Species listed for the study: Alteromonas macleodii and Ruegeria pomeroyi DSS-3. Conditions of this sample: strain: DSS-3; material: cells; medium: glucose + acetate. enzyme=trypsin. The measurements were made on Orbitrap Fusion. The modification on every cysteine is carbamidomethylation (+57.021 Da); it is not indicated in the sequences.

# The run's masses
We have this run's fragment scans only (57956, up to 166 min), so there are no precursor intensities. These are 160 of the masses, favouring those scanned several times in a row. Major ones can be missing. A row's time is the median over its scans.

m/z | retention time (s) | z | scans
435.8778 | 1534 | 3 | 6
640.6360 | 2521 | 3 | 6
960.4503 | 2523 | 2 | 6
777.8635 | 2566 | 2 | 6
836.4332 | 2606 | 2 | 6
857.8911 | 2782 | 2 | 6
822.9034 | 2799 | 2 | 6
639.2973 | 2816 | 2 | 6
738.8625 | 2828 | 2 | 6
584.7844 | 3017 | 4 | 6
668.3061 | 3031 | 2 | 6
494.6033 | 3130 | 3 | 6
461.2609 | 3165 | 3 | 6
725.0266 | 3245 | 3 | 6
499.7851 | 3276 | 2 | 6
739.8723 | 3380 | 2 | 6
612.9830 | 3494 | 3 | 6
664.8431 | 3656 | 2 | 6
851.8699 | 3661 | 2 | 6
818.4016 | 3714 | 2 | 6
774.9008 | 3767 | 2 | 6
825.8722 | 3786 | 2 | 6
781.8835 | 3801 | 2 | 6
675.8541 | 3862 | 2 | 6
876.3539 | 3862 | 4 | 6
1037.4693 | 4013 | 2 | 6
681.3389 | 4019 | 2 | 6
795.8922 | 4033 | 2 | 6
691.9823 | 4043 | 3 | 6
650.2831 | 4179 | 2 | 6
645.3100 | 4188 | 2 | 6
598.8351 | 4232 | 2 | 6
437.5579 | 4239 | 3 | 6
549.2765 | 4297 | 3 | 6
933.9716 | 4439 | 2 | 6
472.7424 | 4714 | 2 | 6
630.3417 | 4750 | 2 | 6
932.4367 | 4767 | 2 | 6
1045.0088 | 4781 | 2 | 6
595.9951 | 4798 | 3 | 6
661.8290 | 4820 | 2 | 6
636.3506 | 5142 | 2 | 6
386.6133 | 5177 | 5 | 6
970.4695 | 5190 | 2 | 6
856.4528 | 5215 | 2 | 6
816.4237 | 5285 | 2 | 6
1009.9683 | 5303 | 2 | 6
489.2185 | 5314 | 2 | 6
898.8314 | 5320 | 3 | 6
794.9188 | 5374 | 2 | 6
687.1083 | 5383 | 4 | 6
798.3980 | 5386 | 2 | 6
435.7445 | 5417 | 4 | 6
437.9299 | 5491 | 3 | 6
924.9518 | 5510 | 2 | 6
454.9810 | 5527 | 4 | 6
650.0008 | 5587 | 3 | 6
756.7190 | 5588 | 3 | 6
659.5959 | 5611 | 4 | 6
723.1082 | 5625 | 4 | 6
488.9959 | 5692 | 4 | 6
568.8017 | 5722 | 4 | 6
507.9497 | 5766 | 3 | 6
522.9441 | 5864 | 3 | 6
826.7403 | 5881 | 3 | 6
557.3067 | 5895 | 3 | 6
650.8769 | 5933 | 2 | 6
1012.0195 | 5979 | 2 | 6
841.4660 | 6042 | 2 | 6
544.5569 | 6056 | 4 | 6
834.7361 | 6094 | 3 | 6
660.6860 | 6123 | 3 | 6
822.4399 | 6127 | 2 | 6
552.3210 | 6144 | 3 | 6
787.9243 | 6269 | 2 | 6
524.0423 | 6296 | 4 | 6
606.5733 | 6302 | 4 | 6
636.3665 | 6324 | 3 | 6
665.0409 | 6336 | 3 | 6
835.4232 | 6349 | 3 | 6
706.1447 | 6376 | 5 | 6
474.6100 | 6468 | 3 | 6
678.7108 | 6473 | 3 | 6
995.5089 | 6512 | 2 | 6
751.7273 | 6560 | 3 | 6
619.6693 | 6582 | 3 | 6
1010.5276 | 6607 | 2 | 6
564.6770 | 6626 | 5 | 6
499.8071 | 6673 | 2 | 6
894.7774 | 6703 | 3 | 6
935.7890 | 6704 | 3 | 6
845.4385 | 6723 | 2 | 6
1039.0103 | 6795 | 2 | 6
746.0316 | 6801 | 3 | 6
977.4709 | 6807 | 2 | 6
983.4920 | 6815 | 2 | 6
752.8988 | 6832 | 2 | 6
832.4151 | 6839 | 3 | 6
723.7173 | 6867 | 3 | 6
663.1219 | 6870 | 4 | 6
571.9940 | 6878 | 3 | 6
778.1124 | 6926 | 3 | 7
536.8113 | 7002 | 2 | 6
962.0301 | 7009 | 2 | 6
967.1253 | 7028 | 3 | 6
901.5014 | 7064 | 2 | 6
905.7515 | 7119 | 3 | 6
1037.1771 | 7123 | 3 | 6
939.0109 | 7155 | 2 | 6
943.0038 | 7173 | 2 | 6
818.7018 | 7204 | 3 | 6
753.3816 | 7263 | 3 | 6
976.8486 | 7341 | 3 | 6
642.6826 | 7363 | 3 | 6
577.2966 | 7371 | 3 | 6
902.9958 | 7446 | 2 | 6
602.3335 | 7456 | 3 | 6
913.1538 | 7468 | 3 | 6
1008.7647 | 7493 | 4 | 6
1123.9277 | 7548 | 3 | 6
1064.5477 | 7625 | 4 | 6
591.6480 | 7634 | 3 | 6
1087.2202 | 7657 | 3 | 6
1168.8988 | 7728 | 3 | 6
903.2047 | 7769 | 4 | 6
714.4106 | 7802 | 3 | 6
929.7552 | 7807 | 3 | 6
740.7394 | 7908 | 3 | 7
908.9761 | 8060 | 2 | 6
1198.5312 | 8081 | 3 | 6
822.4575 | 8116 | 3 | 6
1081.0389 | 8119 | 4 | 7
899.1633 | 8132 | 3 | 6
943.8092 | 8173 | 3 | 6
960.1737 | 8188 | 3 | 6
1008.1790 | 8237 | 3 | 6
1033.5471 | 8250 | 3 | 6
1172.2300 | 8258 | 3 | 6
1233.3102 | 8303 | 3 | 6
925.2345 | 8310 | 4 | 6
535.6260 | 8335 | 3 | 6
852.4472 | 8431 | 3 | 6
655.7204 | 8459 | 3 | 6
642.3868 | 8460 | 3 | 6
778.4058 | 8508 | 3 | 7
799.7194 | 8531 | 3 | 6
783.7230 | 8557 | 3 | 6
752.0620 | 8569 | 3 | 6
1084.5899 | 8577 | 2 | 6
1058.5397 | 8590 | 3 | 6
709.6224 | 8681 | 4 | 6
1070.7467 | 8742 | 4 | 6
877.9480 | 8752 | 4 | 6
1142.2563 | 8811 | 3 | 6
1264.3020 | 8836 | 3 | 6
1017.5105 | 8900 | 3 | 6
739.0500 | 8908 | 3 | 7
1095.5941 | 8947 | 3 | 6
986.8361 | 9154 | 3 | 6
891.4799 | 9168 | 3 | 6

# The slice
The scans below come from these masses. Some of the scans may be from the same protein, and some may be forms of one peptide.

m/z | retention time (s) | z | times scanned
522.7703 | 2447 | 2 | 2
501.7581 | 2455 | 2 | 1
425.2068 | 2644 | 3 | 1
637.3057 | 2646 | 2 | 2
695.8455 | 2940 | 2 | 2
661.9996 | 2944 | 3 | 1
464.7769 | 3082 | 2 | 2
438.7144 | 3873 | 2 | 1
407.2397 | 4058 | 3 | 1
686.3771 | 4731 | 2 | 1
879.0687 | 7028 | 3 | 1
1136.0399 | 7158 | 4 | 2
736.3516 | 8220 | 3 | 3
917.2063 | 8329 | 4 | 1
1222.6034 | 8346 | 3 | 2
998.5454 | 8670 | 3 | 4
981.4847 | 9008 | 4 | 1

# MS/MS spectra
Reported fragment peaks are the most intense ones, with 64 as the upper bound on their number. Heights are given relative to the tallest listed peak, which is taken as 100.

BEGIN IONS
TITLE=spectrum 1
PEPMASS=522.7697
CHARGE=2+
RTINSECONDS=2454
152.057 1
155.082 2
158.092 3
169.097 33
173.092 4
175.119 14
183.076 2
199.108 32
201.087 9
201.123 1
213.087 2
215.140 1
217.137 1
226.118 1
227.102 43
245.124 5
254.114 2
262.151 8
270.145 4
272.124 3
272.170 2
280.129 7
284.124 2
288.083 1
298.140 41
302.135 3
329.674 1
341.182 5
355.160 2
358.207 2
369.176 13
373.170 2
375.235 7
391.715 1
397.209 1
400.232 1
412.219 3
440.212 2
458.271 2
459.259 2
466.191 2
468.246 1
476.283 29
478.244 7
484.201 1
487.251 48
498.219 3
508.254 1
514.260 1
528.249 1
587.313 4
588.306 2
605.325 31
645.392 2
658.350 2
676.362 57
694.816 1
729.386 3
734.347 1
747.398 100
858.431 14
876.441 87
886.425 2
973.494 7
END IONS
Interpretation: APEAAETLSR [99%]
Fragment matches: y1-NH3 (158.092), b2 (169.097), internal-EA-CO (173.092), y1 (175.119), internal-EA-H2O (183.076), internal-PE-CO (199.108), internal-EA (201.087), internal-LS (201.123), internal-TL (215.140), internal-PE (227.102), y2-NH3 (245.124), internal-EAA-H2O (254.114), y2 (262.151), a3 (270.145), internal-EAA (272.124), b3-H2O (280.129), internal-AET-H2O (284.124), b3 (298.140), internal-AET (302.135), a4 (341.182), y3-NH3 (358.207), b4 (369.176), internal-AAET (373.170), y3 (375.235), a5 (412.219), b5 (440.212), y4-H2O (458.271), y4-NH3 (459.259), y4 (476.283), y9-H2O 2+ (478.244), y9 2+ (487.251), internal-PEAAE (498.219), precursor-NH3 2+ (514.260), y5-H2O (587.313), y5 (605.325), y6-H2O (658.350), y6 (676.362), y7-H2O (729.386), y7 (747.398), y8-H2O (858.431), y8 (876.441), y9 (973.494)

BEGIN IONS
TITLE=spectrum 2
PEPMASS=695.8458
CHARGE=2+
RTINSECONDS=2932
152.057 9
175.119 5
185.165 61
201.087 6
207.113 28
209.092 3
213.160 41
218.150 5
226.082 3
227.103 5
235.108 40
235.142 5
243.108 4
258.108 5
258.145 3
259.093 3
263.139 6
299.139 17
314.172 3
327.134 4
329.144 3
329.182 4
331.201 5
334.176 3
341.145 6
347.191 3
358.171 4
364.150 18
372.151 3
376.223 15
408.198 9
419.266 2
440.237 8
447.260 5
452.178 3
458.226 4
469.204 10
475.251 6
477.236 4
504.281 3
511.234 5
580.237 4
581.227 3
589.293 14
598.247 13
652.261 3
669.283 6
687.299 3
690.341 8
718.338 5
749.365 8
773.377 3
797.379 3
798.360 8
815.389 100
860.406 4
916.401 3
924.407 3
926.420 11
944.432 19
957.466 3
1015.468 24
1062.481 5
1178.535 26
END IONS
Interpretation: LVYAEPENQEAK [99%]
Fragment matches: a2 (185.165), internal-AE (201.087), internal-YA-CO (207.113), internal-EP-H2O (209.092), b2 (213.160), y2 (218.150), internal-EP (227.103), internal-YA (235.108), internal-VY-CO (235.142), internal-NQ (243.108), internal-QE (258.108), internal-VY (263.139), internal-QEA (329.144), y3-H2O (329.182), internal-VYA (334.176), internal-PEN (341.145), y3 (347.191), internal-YAE (364.150), internal-ENQ (372.151), b3 (376.223), y7 2+ (408.198), a4 (419.266), b4 (447.260), y4-NH3 (458.226), internal-PENQ (469.204), y4 (475.251), y5 (589.293), internal-PENQE (598.247), internal-PENQEA (669.283), y6 (718.338), y7-H2O (797.379), y7-NH3 (798.360), y7 (815.389), y8-H2O (926.420), y8 (944.432), y9 (1015.468), y10 (1178.535)

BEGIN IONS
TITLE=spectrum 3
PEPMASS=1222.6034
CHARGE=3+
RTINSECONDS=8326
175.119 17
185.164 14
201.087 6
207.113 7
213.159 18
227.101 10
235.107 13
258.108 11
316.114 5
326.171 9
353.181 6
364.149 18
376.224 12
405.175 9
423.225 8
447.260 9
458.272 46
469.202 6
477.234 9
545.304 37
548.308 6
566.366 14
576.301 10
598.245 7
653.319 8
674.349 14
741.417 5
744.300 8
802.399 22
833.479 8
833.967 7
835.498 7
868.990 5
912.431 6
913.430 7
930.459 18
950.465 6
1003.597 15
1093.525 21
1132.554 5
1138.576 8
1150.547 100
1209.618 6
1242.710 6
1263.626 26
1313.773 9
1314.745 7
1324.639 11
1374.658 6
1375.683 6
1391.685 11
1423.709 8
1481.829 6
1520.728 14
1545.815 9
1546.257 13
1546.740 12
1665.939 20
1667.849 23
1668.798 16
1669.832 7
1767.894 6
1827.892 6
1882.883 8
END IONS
Against scan 2, the neutral mass is about 2275.11 Da heavier. Recurring here: scan 2's b2, b3 and b4.
Interpretation: LVYAEPENQEAKDLLADVFEQIGYQQESPSVR [99%]
Fragment matches: y1 (175.119), a2 (185.164), internal-AE (201.087), internal-YA-CO (207.113), b2 (213.159), internal-EP (227.101), internal-YA (235.107), internal-QE (258.108), internal-YAE (364.149), b3 (376.224), internal-FEQ (405.175), b4 (447.260), y4 (458.272), internal-PENQ (469.202), y5 (545.304), a5 (548.308), b5 (576.301), internal-PENQE (598.245), y6 (674.349), b7 (802.399), y8-NH3 (913.430), y8 (930.459), b17 2+ (950.465), y9 (1093.525), y10 (1150.547), y11 (1263.626), y12-NH3 (1374.658), y24 2+ (1375.683), y12 (1391.685), b25-H2O 2+ (1423.709), y13 (1520.728), b16-NH3 (1767.894), b17-NH3 (1882.883)

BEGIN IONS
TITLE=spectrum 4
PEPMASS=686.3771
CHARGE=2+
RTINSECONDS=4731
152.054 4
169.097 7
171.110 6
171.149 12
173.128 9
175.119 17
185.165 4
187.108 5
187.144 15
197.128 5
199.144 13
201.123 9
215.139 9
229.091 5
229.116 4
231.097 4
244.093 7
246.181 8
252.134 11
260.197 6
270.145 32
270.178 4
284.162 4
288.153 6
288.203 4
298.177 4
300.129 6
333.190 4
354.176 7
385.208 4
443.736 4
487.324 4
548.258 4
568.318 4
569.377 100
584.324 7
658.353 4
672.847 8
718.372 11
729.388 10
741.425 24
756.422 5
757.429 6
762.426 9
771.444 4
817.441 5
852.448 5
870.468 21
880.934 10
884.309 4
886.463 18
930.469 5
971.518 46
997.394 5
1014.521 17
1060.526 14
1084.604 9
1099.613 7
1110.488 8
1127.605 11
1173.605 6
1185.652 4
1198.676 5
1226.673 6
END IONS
Interpretation: VSTLTEGDPALLR [99%]
Fragment matches: b2-H2O (169.097), y1 (175.119), b2 (187.108), internal-TL-CO (187.144), internal-TL-H2O (197.128), internal-TL (215.139), internal-TE (231.097), b3-H2O (270.145), b3 (288.153), y2 (288.203), y5 (569.377), y11-H2O 2+ (584.324), y7 (741.425), y8 (870.468), y9 (971.518), y10 (1084.604), y11 (1185.652)

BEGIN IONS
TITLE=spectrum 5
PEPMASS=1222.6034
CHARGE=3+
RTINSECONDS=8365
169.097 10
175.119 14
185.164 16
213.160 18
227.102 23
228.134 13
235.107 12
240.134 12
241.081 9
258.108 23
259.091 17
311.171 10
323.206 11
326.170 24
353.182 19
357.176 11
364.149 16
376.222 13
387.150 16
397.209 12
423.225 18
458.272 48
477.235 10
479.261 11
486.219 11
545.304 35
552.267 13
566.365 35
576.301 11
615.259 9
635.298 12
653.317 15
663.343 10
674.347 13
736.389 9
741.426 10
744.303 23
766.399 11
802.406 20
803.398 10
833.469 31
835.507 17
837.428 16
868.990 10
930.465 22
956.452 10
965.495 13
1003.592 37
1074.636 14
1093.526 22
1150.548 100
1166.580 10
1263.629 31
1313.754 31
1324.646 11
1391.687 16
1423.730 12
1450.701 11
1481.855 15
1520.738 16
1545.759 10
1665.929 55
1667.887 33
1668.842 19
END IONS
Same precursor as scan 3. Recurring here: that scan's y5, y6, y8, y9, y10, y11, y12 and y13.
Interpretation: LVYAEPENQEAKDLLADVFEQIGYQQESPSVR [90%]
Fragment matches: y1 (175.119), a2 (185.164), b2 (213.160), internal-YAE (364.149), b3 (376.222), y4 (458.272), y5 (545.304), b5 (576.301), y6 (674.347), b7 (802.406), y8 (930.465), y9 (1093.526), y10 (1150.548), y11 (1263.629), y12 (1391.687), y13 (1520.738), y27 2+ (1545.759)

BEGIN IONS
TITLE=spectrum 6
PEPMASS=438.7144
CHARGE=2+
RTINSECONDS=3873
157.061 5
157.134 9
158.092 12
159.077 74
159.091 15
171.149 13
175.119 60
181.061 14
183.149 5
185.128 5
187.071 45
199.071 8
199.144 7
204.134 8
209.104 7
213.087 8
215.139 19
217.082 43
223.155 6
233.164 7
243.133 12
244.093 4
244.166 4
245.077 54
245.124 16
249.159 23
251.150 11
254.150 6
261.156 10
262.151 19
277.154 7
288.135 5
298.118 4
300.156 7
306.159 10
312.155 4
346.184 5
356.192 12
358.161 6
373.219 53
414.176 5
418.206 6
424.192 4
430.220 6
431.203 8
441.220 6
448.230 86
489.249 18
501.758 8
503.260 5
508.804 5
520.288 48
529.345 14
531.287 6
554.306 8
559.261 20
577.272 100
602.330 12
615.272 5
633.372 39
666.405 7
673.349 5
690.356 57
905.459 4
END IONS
Interpretation: DALEWSR [99%]
Fragment matches: internal-AL-CO (157.134), y1-NH3 (158.092), a2 (159.077), imm W (159.091), y1 (175.119), internal-AL (185.128), b2 (187.071), internal-LE-CO (215.139), internal-LE (243.133), y2-NH3 (245.124), y2 (262.151), b3 (300.156), y3-H2O (430.220), y3-NH3 (431.203), y3 (448.230), y4-H2O (559.261), y4 (577.272), b5 (615.272), y5 (690.356)

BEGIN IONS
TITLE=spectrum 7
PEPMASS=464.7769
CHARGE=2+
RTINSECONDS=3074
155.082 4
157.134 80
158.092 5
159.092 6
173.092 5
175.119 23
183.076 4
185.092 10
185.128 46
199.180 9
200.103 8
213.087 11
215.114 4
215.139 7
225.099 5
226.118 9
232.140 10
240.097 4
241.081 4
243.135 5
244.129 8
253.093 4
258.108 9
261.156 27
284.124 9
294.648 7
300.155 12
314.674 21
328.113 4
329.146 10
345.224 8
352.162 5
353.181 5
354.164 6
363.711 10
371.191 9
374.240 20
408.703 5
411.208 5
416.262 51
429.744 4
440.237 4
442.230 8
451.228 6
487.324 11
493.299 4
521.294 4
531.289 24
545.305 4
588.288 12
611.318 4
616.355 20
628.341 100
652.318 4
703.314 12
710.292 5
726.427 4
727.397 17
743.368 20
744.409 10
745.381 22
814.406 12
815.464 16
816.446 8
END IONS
Interpretation: LAQEILNK [99%]
Fragment matches: a2 (157.134), b2 (185.128), y2-NH3 (244.129), y2 (261.156), internal-AQE (329.146), internal-QEI-H2O (353.181), y6-H2O 2+ (363.711), internal-QEI (371.191), y3 (374.240), b4 (442.230), y4 (487.324), y6-NH3 (727.397), y7 (815.464)

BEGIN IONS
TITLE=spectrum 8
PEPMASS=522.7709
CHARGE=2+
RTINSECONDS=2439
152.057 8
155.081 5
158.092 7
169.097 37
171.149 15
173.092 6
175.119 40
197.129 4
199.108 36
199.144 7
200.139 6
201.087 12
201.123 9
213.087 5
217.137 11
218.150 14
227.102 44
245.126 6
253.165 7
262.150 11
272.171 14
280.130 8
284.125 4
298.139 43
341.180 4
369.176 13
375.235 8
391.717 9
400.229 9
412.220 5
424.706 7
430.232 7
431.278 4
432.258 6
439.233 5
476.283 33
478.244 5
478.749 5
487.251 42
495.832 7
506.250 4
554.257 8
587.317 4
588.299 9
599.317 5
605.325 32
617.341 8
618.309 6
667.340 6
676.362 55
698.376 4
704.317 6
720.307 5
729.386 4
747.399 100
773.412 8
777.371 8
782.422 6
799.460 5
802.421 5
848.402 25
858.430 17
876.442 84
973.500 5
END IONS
Same precursor as scan 1 and at about the same time. Recurring here: that scan's y3, y4, y5, y6, y7, y8, y9 and y9 2+.
Interpretation: APEAAETLSR [99%]
Fragment matches: y1-NH3 (158.092), b2 (169.097), internal-EA-CO (173.092), y1 (175.119), internal-PE-CO (199.108), internal-EA (201.087), internal-LS (201.123), internal-PE (227.102), y2-NH3 (245.126), y2 (262.150), b3-H2O (280.130), b3 (298.139), a4 (341.180), b4 (369.176), y3 (375.235), y4 (476.283), y9-H2O 2+ (478.244), y9-H2O 2+ 13C (478.749), y9 2+ (487.251), y5-H2O (587.317), y5-NH3 (588.299), y5 (605.325), y6 (676.362), y7-H2O (729.386), y7 (747.399), y8-H2O (858.430), y8 (876.442), y9 (973.500)

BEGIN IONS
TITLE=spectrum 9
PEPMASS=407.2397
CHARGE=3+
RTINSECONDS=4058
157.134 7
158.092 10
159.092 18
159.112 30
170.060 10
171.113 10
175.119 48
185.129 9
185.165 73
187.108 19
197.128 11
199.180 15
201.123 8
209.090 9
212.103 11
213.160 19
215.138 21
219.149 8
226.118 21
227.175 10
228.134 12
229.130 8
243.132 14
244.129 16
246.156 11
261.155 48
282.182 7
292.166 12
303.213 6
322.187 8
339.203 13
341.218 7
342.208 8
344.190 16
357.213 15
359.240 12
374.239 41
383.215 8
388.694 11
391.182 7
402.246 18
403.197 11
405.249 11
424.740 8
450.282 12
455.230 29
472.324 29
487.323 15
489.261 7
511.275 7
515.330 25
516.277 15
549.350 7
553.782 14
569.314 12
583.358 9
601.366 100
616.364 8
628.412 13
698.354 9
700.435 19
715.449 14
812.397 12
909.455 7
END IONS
Compared with scan 7, the neutral mass is about 291.16 Da heavier. The peaks in common include scan 7's y2, y3 and y4.
Interpretation: YKLAQEILNK [99%]
Fragment matches: y2-NH3 (244.129), y2 (261.155), b2 (292.166), y3-NH3 (357.213), y3 (374.239), b3 (405.249), y4 (487.323), y5 (616.364)
Likely interfering peptide: SVIGIELPNEHREK [z=4] - b2 (187.108), y4 (569.314), y5 (698.354), y6 (812.397), y7 (909.455)

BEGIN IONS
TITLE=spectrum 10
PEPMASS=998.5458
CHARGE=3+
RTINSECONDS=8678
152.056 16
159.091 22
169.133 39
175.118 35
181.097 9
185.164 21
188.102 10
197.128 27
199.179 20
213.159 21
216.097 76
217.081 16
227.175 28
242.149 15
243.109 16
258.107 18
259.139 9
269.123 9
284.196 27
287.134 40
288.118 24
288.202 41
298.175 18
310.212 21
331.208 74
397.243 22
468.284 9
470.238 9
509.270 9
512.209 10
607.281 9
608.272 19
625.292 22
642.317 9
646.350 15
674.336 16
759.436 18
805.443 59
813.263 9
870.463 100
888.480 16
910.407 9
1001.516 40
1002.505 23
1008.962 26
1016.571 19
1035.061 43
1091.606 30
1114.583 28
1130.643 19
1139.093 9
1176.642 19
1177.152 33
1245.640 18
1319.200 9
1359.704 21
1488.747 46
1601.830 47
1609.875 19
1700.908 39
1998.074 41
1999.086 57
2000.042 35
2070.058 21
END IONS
Interpretation: NTAAGNLGLIAPTVVIEDDIKELTVDGVR [99%]
Fragment matches: y1 (175.118), internal-VI-CO (185.164), a2 (188.102), internal-LI-CO (199.179), internal-VI (213.159), b2 (216.097), internal-LI (227.175), internal-AGN (243.109), a3 (259.139), b3-H2O (269.123), internal-LGL (284.196), b3 (287.134), internal-PTV (298.175), y3 (331.208), internal-PTVV (397.243), b6-NH3 (512.209), b7-NH3 (625.292), b7 (642.317), y6 (646.350), y7 (759.436), y8-H2O (870.463), y8 (888.480), y9 (1016.571), y19 2+ (1035.061), y20 2+ (1091.606), y22 2+ (1176.642), y22 2+ 13C (1177.152), y12 (1359.704), y13 (1488.747), y14 (1601.830), y15 (1700.908), y18 (1998.074), y18 13C (1999.086)

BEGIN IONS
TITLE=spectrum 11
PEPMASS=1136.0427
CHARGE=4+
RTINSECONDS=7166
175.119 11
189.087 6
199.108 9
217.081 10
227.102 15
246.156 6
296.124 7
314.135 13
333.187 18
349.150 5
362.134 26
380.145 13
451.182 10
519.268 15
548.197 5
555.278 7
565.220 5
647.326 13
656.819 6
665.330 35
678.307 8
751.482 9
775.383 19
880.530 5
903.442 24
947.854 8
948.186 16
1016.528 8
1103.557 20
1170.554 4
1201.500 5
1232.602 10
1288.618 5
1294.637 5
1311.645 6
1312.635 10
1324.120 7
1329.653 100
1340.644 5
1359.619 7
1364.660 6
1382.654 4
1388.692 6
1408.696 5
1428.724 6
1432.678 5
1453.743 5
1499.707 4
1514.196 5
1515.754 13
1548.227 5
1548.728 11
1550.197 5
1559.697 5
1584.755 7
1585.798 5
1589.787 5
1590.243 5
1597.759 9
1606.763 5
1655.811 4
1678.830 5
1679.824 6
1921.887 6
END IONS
Interpretation: DTYANLNNGVLHLANQGVTINEMHNEYSVPESLQQQWSAR [99%]
Fragment matches: y1 (175.119), a2 (189.087), internal-PE-CO (199.108), b2 (217.081), internal-PE (227.102), y2 (246.156), internal-PES-H2O (296.124), internal-PES (314.135), y3 (333.187), internal-YAN (349.150), b3-H2O (362.134), b3 (380.145), b4 (451.182), y4 (519.268), b5-NH3 (548.197), internal-PESLQ (555.278), b5 (565.220), y5 (647.326), b12 2+ (656.819), y11 2+ (665.330), b6 (678.307), y6 (775.383), y7 (903.442), y8 (1016.528), y9 (1103.557), y10 (1232.602), y34 3+ (1288.618), y11-H2O (1311.645), b12 (1312.635), y22 2+ (1324.120), y11 (1329.653), b13-NH3 (1408.696), y12 (1428.724), b38 3+ (1432.678), y26-H2O 2+ (1514.196), y13 (1515.754), b28-H2O 2+ (1548.227), b28-H2O 2+ 13C (1548.728), b29-H2O 2+ (1597.759), b29 2+ (1606.763), y14 (1678.830), y14 13C (1679.824), y16 (1921.887)

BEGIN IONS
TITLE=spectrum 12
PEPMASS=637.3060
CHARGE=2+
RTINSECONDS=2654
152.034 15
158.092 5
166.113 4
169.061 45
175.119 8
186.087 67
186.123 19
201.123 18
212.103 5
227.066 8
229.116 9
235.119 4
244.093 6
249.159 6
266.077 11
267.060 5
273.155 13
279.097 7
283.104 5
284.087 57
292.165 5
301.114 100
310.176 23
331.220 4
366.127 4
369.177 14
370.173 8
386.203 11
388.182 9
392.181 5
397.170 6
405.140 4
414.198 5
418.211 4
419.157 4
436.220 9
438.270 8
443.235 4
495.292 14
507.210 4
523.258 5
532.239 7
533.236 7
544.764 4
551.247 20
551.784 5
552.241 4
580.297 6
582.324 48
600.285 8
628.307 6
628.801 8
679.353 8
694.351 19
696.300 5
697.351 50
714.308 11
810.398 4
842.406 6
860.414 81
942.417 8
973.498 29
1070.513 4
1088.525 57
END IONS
Interpretation: GQDLYDSGKYK [99%]
Fragment matches: a2 (158.092), b2-NH3 (169.061), b2 (186.087), internal-GK (186.123), internal-DL-CO (201.123), internal-DL (229.116), internal-QD (244.093), internal-SGK (273.155), internal-YD (279.097), b3-H2O (283.104), b3-NH3 (284.087), y2-H2O (292.165), b3 (301.114), y2 (310.176), internal-YDS (366.127), a4 (386.203), internal-DSGK (388.182), internal-DLY (392.181), b4-NH3 (397.170), b4 (414.198), internal-SGKY (436.220), y3 (438.270), y4 (495.292), internal-DLYD (507.210), y9 2+ (544.764), y5 (582.324), y10-NH3 2+ (600.285), precursor-H2O 2+ (628.307), y6 (697.351), y7-H2O (842.406), y7 (860.414), y8 (973.498), y9-H2O (1070.513), y9 (1088.525)

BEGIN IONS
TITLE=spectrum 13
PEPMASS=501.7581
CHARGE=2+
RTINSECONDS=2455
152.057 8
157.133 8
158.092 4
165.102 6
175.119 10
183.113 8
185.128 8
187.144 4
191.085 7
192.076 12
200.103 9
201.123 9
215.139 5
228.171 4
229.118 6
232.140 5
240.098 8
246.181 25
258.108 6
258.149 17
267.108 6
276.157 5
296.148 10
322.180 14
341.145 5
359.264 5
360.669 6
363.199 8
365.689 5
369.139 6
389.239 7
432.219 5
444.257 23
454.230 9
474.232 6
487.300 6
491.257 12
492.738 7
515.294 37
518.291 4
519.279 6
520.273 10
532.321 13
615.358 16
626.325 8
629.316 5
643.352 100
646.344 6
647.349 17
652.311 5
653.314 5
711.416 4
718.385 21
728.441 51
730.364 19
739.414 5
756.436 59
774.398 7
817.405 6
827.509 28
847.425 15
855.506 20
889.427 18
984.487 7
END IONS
Interpretation: LDQQELEK [90%]
Fragment matches: a2 (201.123), b2 (229.118), y2-H2O (258.149), y2 (276.157), y3 (389.239), y4 (518.291), y5-NH3 (629.316), y5 (646.344), y6 (774.398), y7 (889.427)
Likely interfering peptide: RSTVAQLVK [z=2] - y2 (246.181), y3 (359.264), b4 (444.257), b5 (515.294), b6 (643.352), b7 (756.436), b8 (855.506)

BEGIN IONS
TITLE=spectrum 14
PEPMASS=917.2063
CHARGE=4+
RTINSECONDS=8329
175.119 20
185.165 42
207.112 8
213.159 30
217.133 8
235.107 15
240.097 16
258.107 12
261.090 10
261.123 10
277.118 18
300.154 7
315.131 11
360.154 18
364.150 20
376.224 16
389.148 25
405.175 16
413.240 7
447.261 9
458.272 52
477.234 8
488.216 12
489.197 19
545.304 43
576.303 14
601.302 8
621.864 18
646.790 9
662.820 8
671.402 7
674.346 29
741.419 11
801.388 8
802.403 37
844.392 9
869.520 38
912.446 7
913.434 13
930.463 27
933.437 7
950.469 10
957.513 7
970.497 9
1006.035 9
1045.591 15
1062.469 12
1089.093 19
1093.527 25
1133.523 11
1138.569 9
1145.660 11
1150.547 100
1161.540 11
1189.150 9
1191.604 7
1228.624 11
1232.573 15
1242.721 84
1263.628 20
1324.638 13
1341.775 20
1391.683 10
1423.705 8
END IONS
The same neutral mass as scan 3, in a different charge state and at about the same time. Shared peaks include scan 3's y4, y5, y6, y8, y9, y10, y11 and y12.
Interpretation: LVYAEPENQEAKDLLADVFEQIGYQQESPSVR [90%]
Fragment matches: y1 (175.119), a2 (185.165), internal-YA-CO (207.112), b2 (213.159), internal-YA (235.107), internal-QE-H2O (240.097), internal-QE (258.107), internal-FE (277.118), internal-LAD (300.154), internal-YAE (364.150), b3 (376.224), internal-FEQ (405.175), internal-DLLA (413.240), b4 (447.261), y4 (458.272), y5 (545.304), b5 (576.303), y6 (674.346), b7 (802.403), y8-H2O (912.446), y8-NH3 (913.434), y8 (930.463), b17 2+ (950.469), y9 (1093.527), y10-NH3 (1133.523), y20-H2O 2+ (1138.569), y10 (1150.547), y11 (1263.628), y12 (1391.683), b25-H2O 2+ (1423.705)

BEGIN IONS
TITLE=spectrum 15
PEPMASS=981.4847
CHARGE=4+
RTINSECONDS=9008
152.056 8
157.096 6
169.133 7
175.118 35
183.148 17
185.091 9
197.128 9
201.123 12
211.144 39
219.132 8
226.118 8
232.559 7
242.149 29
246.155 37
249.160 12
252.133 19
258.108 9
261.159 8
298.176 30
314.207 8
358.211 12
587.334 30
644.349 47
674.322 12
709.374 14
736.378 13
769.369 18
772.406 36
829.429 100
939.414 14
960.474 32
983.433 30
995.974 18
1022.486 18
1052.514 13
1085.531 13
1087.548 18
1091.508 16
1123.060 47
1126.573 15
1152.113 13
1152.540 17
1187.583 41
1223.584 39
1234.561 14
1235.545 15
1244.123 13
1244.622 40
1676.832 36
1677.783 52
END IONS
Interpretation: YLGYWDANPATLIPLSPSESAPLFVEMMGGAGPIMAR [90%]
Fragment matches: y1 (175.118), internal-AGP (226.118), y2 (246.155), a2 (249.160), internal-PLS (298.176), internal-PLF (358.211), y5 (587.334), y6 (644.349), y8 (772.406), y9 (829.429), y10 (960.474), b8 (983.433), y11 (1091.508), b11-H2O (1234.561), b11-NH3 (1235.545), y16 (1676.832)

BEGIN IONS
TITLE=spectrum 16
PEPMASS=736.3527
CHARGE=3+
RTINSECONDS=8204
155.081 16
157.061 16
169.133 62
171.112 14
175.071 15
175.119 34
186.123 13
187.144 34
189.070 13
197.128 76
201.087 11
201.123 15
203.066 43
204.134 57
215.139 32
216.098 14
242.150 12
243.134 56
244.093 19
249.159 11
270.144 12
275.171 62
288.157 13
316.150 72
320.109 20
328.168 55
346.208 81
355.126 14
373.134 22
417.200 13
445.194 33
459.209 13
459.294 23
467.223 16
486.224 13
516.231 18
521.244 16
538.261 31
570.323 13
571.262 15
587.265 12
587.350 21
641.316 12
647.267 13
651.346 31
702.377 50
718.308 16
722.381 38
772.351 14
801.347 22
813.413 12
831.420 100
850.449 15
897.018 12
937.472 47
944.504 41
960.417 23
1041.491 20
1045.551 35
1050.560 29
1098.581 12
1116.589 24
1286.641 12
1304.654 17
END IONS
Interpretation: SDLEPVMMGMATIEDQIAAGK [99%]
Fragment matches: internal-PV-CO (169.133), a2 (175.071), y2-H2O (186.123), internal-TI-CO (187.144), internal-MG (189.070), internal-PV (197.128), b2 (203.066), y2 (204.134), internal-TI (215.139), internal-DQ-CO (216.098), internal-LE (243.134), internal-DQ (244.093), y3 (275.171), a3 (288.157), b3 (316.150), internal-MMG (320.109), internal-PVM (328.168), y4 (346.208), internal-EDQ-H2O (355.126), internal-EDQ (373.134), a4 (417.200), b4 (445.194), internal-PVMM (459.209), y5 (459.294), internal-PVMMG (516.231), y6-NH3 (570.323), y6 (587.350), b6 (641.316), internal-PVMMGM (647.267), y7 (702.377), b7 (772.351), y8-H2O (813.413), y8 (831.420), y9 (944.504), b9 (960.417), y10 (1045.551), y11-H2O (1098.581), y11 (1116.589), y13-H2O (1286.641), y13 (1304.654)
Likely interfering peptide: LGAEAEDGINALLSQALAYER [z=3] - b2 (171.112), y1 (175.119), b3 (242.150), y3 (467.223), y4 (538.261), y5 (651.346), y6 (722.381), y8 (937.472), b11 (1041.491), y9 (1050.560)

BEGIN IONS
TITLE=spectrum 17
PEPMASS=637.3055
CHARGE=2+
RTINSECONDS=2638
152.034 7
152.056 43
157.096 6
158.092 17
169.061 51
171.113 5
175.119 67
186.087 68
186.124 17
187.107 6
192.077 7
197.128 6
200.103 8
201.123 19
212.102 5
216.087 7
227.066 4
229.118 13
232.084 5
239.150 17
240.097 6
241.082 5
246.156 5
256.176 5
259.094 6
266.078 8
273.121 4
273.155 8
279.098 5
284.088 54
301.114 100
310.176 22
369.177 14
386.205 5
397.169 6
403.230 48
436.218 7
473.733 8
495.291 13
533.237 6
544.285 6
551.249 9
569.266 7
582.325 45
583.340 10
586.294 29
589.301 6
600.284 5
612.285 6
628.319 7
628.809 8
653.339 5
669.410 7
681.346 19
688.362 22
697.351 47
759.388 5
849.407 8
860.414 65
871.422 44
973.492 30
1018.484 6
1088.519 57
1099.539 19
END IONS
Same precursor as scan 12 and at about the same time. Recurring here: that scan's b3, y2, y4, y5, y6, y7, y8 and y9.
Interpretation: GQDLYDSGKYK [99%]
Fragment matches: a2 (158.092), b2-NH3 (169.061), b2 (186.087), internal-GK (186.124), internal-DL-CO (201.123), internal-DL (229.118), a3 (273.121), internal-SGK (273.155), internal-YD (279.098), b3-NH3 (284.088), b3 (301.114), y2 (310.176), b4-NH3 (397.169), internal-SGKY (436.218), y4 (495.291), y5 (582.325), y10-NH3 2+ (600.284), y6 (697.351), y7 (860.414), y8 (973.492), y9 (1088.519)

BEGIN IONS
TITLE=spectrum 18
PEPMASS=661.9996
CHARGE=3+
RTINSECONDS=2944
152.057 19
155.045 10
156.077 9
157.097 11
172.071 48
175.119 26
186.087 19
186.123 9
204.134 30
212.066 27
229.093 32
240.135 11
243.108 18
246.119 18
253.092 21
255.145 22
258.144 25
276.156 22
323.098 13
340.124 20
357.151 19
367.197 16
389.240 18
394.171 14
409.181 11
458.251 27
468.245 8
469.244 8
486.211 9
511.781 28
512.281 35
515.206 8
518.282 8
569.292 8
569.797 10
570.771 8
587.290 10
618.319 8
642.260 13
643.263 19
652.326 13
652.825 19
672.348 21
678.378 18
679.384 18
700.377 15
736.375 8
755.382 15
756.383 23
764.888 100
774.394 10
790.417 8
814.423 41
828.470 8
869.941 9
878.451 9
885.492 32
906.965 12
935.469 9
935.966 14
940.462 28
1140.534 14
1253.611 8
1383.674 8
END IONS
Relative to scan 13, the neutral mass is about 981.48 Da heavier. Recurring here: that scan's y2, y3, y4 and y6.
Interpretation: NGGQVGQGQRLDQQELEK [99%]
Fragment matches: b2-NH3 (155.045), internal-VG (157.097), b2 (172.071), internal-GQ (186.087), b3-NH3 (212.066), b3 (229.093), internal-GGQ (243.108), y2-H2O (258.144), y2 (276.156), b4-NH3 (340.124), b4 (357.151), y3 (389.240), y4 (518.282), y11 2+ (672.348), y12 2+ (736.375), y6-H2O (756.383), y13 2+ (764.888), y6 (774.394), y14 2+ (814.423), y15-NH3 2+ (869.941), y15 2+ (878.451), y16 2+ (906.965), y17 2+ (935.469), y17 2+ 13C (935.966)

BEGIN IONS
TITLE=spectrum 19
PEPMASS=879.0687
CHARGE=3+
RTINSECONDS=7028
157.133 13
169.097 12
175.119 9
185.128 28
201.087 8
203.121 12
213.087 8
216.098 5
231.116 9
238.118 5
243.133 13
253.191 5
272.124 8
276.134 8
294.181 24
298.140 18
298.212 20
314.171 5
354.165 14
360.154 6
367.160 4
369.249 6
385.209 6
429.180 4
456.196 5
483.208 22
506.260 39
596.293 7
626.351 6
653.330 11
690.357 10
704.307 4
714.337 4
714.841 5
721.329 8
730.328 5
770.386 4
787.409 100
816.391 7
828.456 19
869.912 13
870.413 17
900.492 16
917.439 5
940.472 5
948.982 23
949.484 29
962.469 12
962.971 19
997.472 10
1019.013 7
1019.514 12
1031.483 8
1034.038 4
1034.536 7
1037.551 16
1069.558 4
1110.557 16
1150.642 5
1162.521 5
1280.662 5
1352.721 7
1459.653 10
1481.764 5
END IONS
Interpretation: MVFQNTPGTEAPAEMNTYFPDFK [90%]
Fragment matches: a2 (203.121), b2 (231.116), y2 (294.181), y4 (506.260), y5 (653.330), b6-NH3 (704.307), b6 (721.329), y12 2+ (730.328), y6 (816.391), y7 (917.439), y8 (1031.483), y9 (1162.521), y12 (1459.653)
Likely interfering peptide: ALLAEAGLPNGFETTLHLPPPSYAR [z=3] - y1 (175.119), b2 (185.128), b3 (298.212), b4 (369.249), b7 (626.351), y6 (690.357), y7 (787.409), y8 (900.492), y9 (1037.551), y10 (1150.642), y12 (1352.721), y13 (1481.764)

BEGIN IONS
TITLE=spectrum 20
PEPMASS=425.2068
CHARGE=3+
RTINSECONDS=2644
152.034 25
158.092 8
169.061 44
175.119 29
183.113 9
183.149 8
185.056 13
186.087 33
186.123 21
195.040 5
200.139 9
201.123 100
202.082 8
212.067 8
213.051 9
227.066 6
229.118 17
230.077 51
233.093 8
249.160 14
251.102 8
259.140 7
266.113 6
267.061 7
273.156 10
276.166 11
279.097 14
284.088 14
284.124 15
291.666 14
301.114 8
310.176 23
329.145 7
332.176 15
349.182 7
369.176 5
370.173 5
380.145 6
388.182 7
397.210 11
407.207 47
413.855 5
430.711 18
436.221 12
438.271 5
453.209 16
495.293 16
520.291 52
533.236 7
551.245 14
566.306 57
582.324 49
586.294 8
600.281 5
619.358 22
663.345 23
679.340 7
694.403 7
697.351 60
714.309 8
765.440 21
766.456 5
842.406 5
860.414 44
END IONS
The same neutral mass as scan 12, in a different charge state and at about the same time. Shared peaks include scan 12's b2, b3, y2, y3, y4, y5, y6 and y7.
Interpretation: GQDLYDSGKYK [99%]
Fragment matches: a2 (158.092), b2-NH3 (169.061), b2 (186.087), internal-SGK (273.156), b3-NH3 (284.088), y5 2+ (291.666), b3 (301.114), y2 (310.176), y6 2+ (349.182), internal-DSGK (388.182), y7 2+ (430.711), internal-SGKY (436.221), y3 (438.271), y4 (495.293), y5 (582.324), y10-NH3 2+ (600.281), y6-H2O (679.340), y6 (697.351), y7-H2O (842.406), y7 (860.414)
Likely interfering peptide: DNVIMTR [z=2] - y1 (175.119), b2 (230.077), y2 (276.166), b3 (329.145), y3 (407.207), y4 (520.291), y5 (619.358)

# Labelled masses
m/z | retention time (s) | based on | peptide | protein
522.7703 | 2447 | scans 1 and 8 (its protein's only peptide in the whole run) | APEAAETLSR | AAA+ ATPase domain-containing protein (Q5LQ50) (rests on one peptide)
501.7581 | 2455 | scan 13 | LDQQELEK | Oxidoreductase, FAD-binding protein (Q5LL20)
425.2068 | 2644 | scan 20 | GQDLYDSGKYK | Metallo-beta-lactamase family protein (Q5LP16)
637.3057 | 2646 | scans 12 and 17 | GQDLYDSGKYK | Metallo-beta-lactamase family protein (Q5LP16)
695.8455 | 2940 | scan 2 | LVYAEPENQEAK | Metallo-beta-lactamase family protein (Q5LP16)
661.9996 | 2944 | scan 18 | NGGQVGQGQRLDQQELEK | Oxidoreductase, FAD-binding protein (Q5LL20)
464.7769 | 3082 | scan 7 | LAQEILNK | Metallo-beta-lactamase family protein (Q5LP16)
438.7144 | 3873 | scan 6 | DALEWSR | Metallo-beta-lactamase family protein (Q5LP16)
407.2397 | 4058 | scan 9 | YKLAQEILNK | Metallo-beta-lactamase family protein (Q5LP16)
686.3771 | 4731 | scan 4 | VSTLTEGDPALLR | Oxidoreductase, FAD-binding protein (Q5LL20)
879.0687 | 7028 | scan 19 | MVFQNTPGTEAPAEMNTYFPDFK | Metallo-beta-lactamase family protein (Q5LP16)
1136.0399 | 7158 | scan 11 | DTYANLNNGVLHLANQGVTINEMHNEYSVPESLQQQWSAR | Metallo-beta-lactamase family protein (Q5LP16)
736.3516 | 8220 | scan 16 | SDLEPVMMGMATIEDQIAAGK | Metallo-beta-lactamase family protein (Q5LP16)
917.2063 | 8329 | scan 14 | LVYAEPENQEAKDLLADVFEQIGYQQESPSVR | Metallo-beta-lactamase family protein (Q5LP16)
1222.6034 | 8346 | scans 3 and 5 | LVYAEPENQEAKDLLADVFEQIGYQQESPSVR | Metallo-beta-lactamase family protein (Q5LP16)
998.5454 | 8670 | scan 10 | NTAAGNLGLIAPTVVIEDDIKELTVDGVR | Metallo-beta-lactamase family protein (Q5LP16)
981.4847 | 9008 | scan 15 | YLGYWDANPATLIPLSPSESAPLFVEMMGGAGPIMAR | Metallo-beta-lactamase family protein (Q5LP16)

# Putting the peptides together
- Scans 2, 3, 5, 6, 7, 9, 10, 11, 12, 14, 15, 16, 17, 19 and 20: 11 peptides of Metallo-beta-lactamase family protein (SPO3036, Q5LP16). These scans cover residues 253-304, 329-335, 374-413, 430-517 and 613-633 of its 686 residues.
- Scans 4, 13 and 18: 3 peptides of Oxidoreductase, FAD-binding protein (SPOA0209, Q5LL20). These scans cover residues 78-95 and 217-229 of its 433 residues.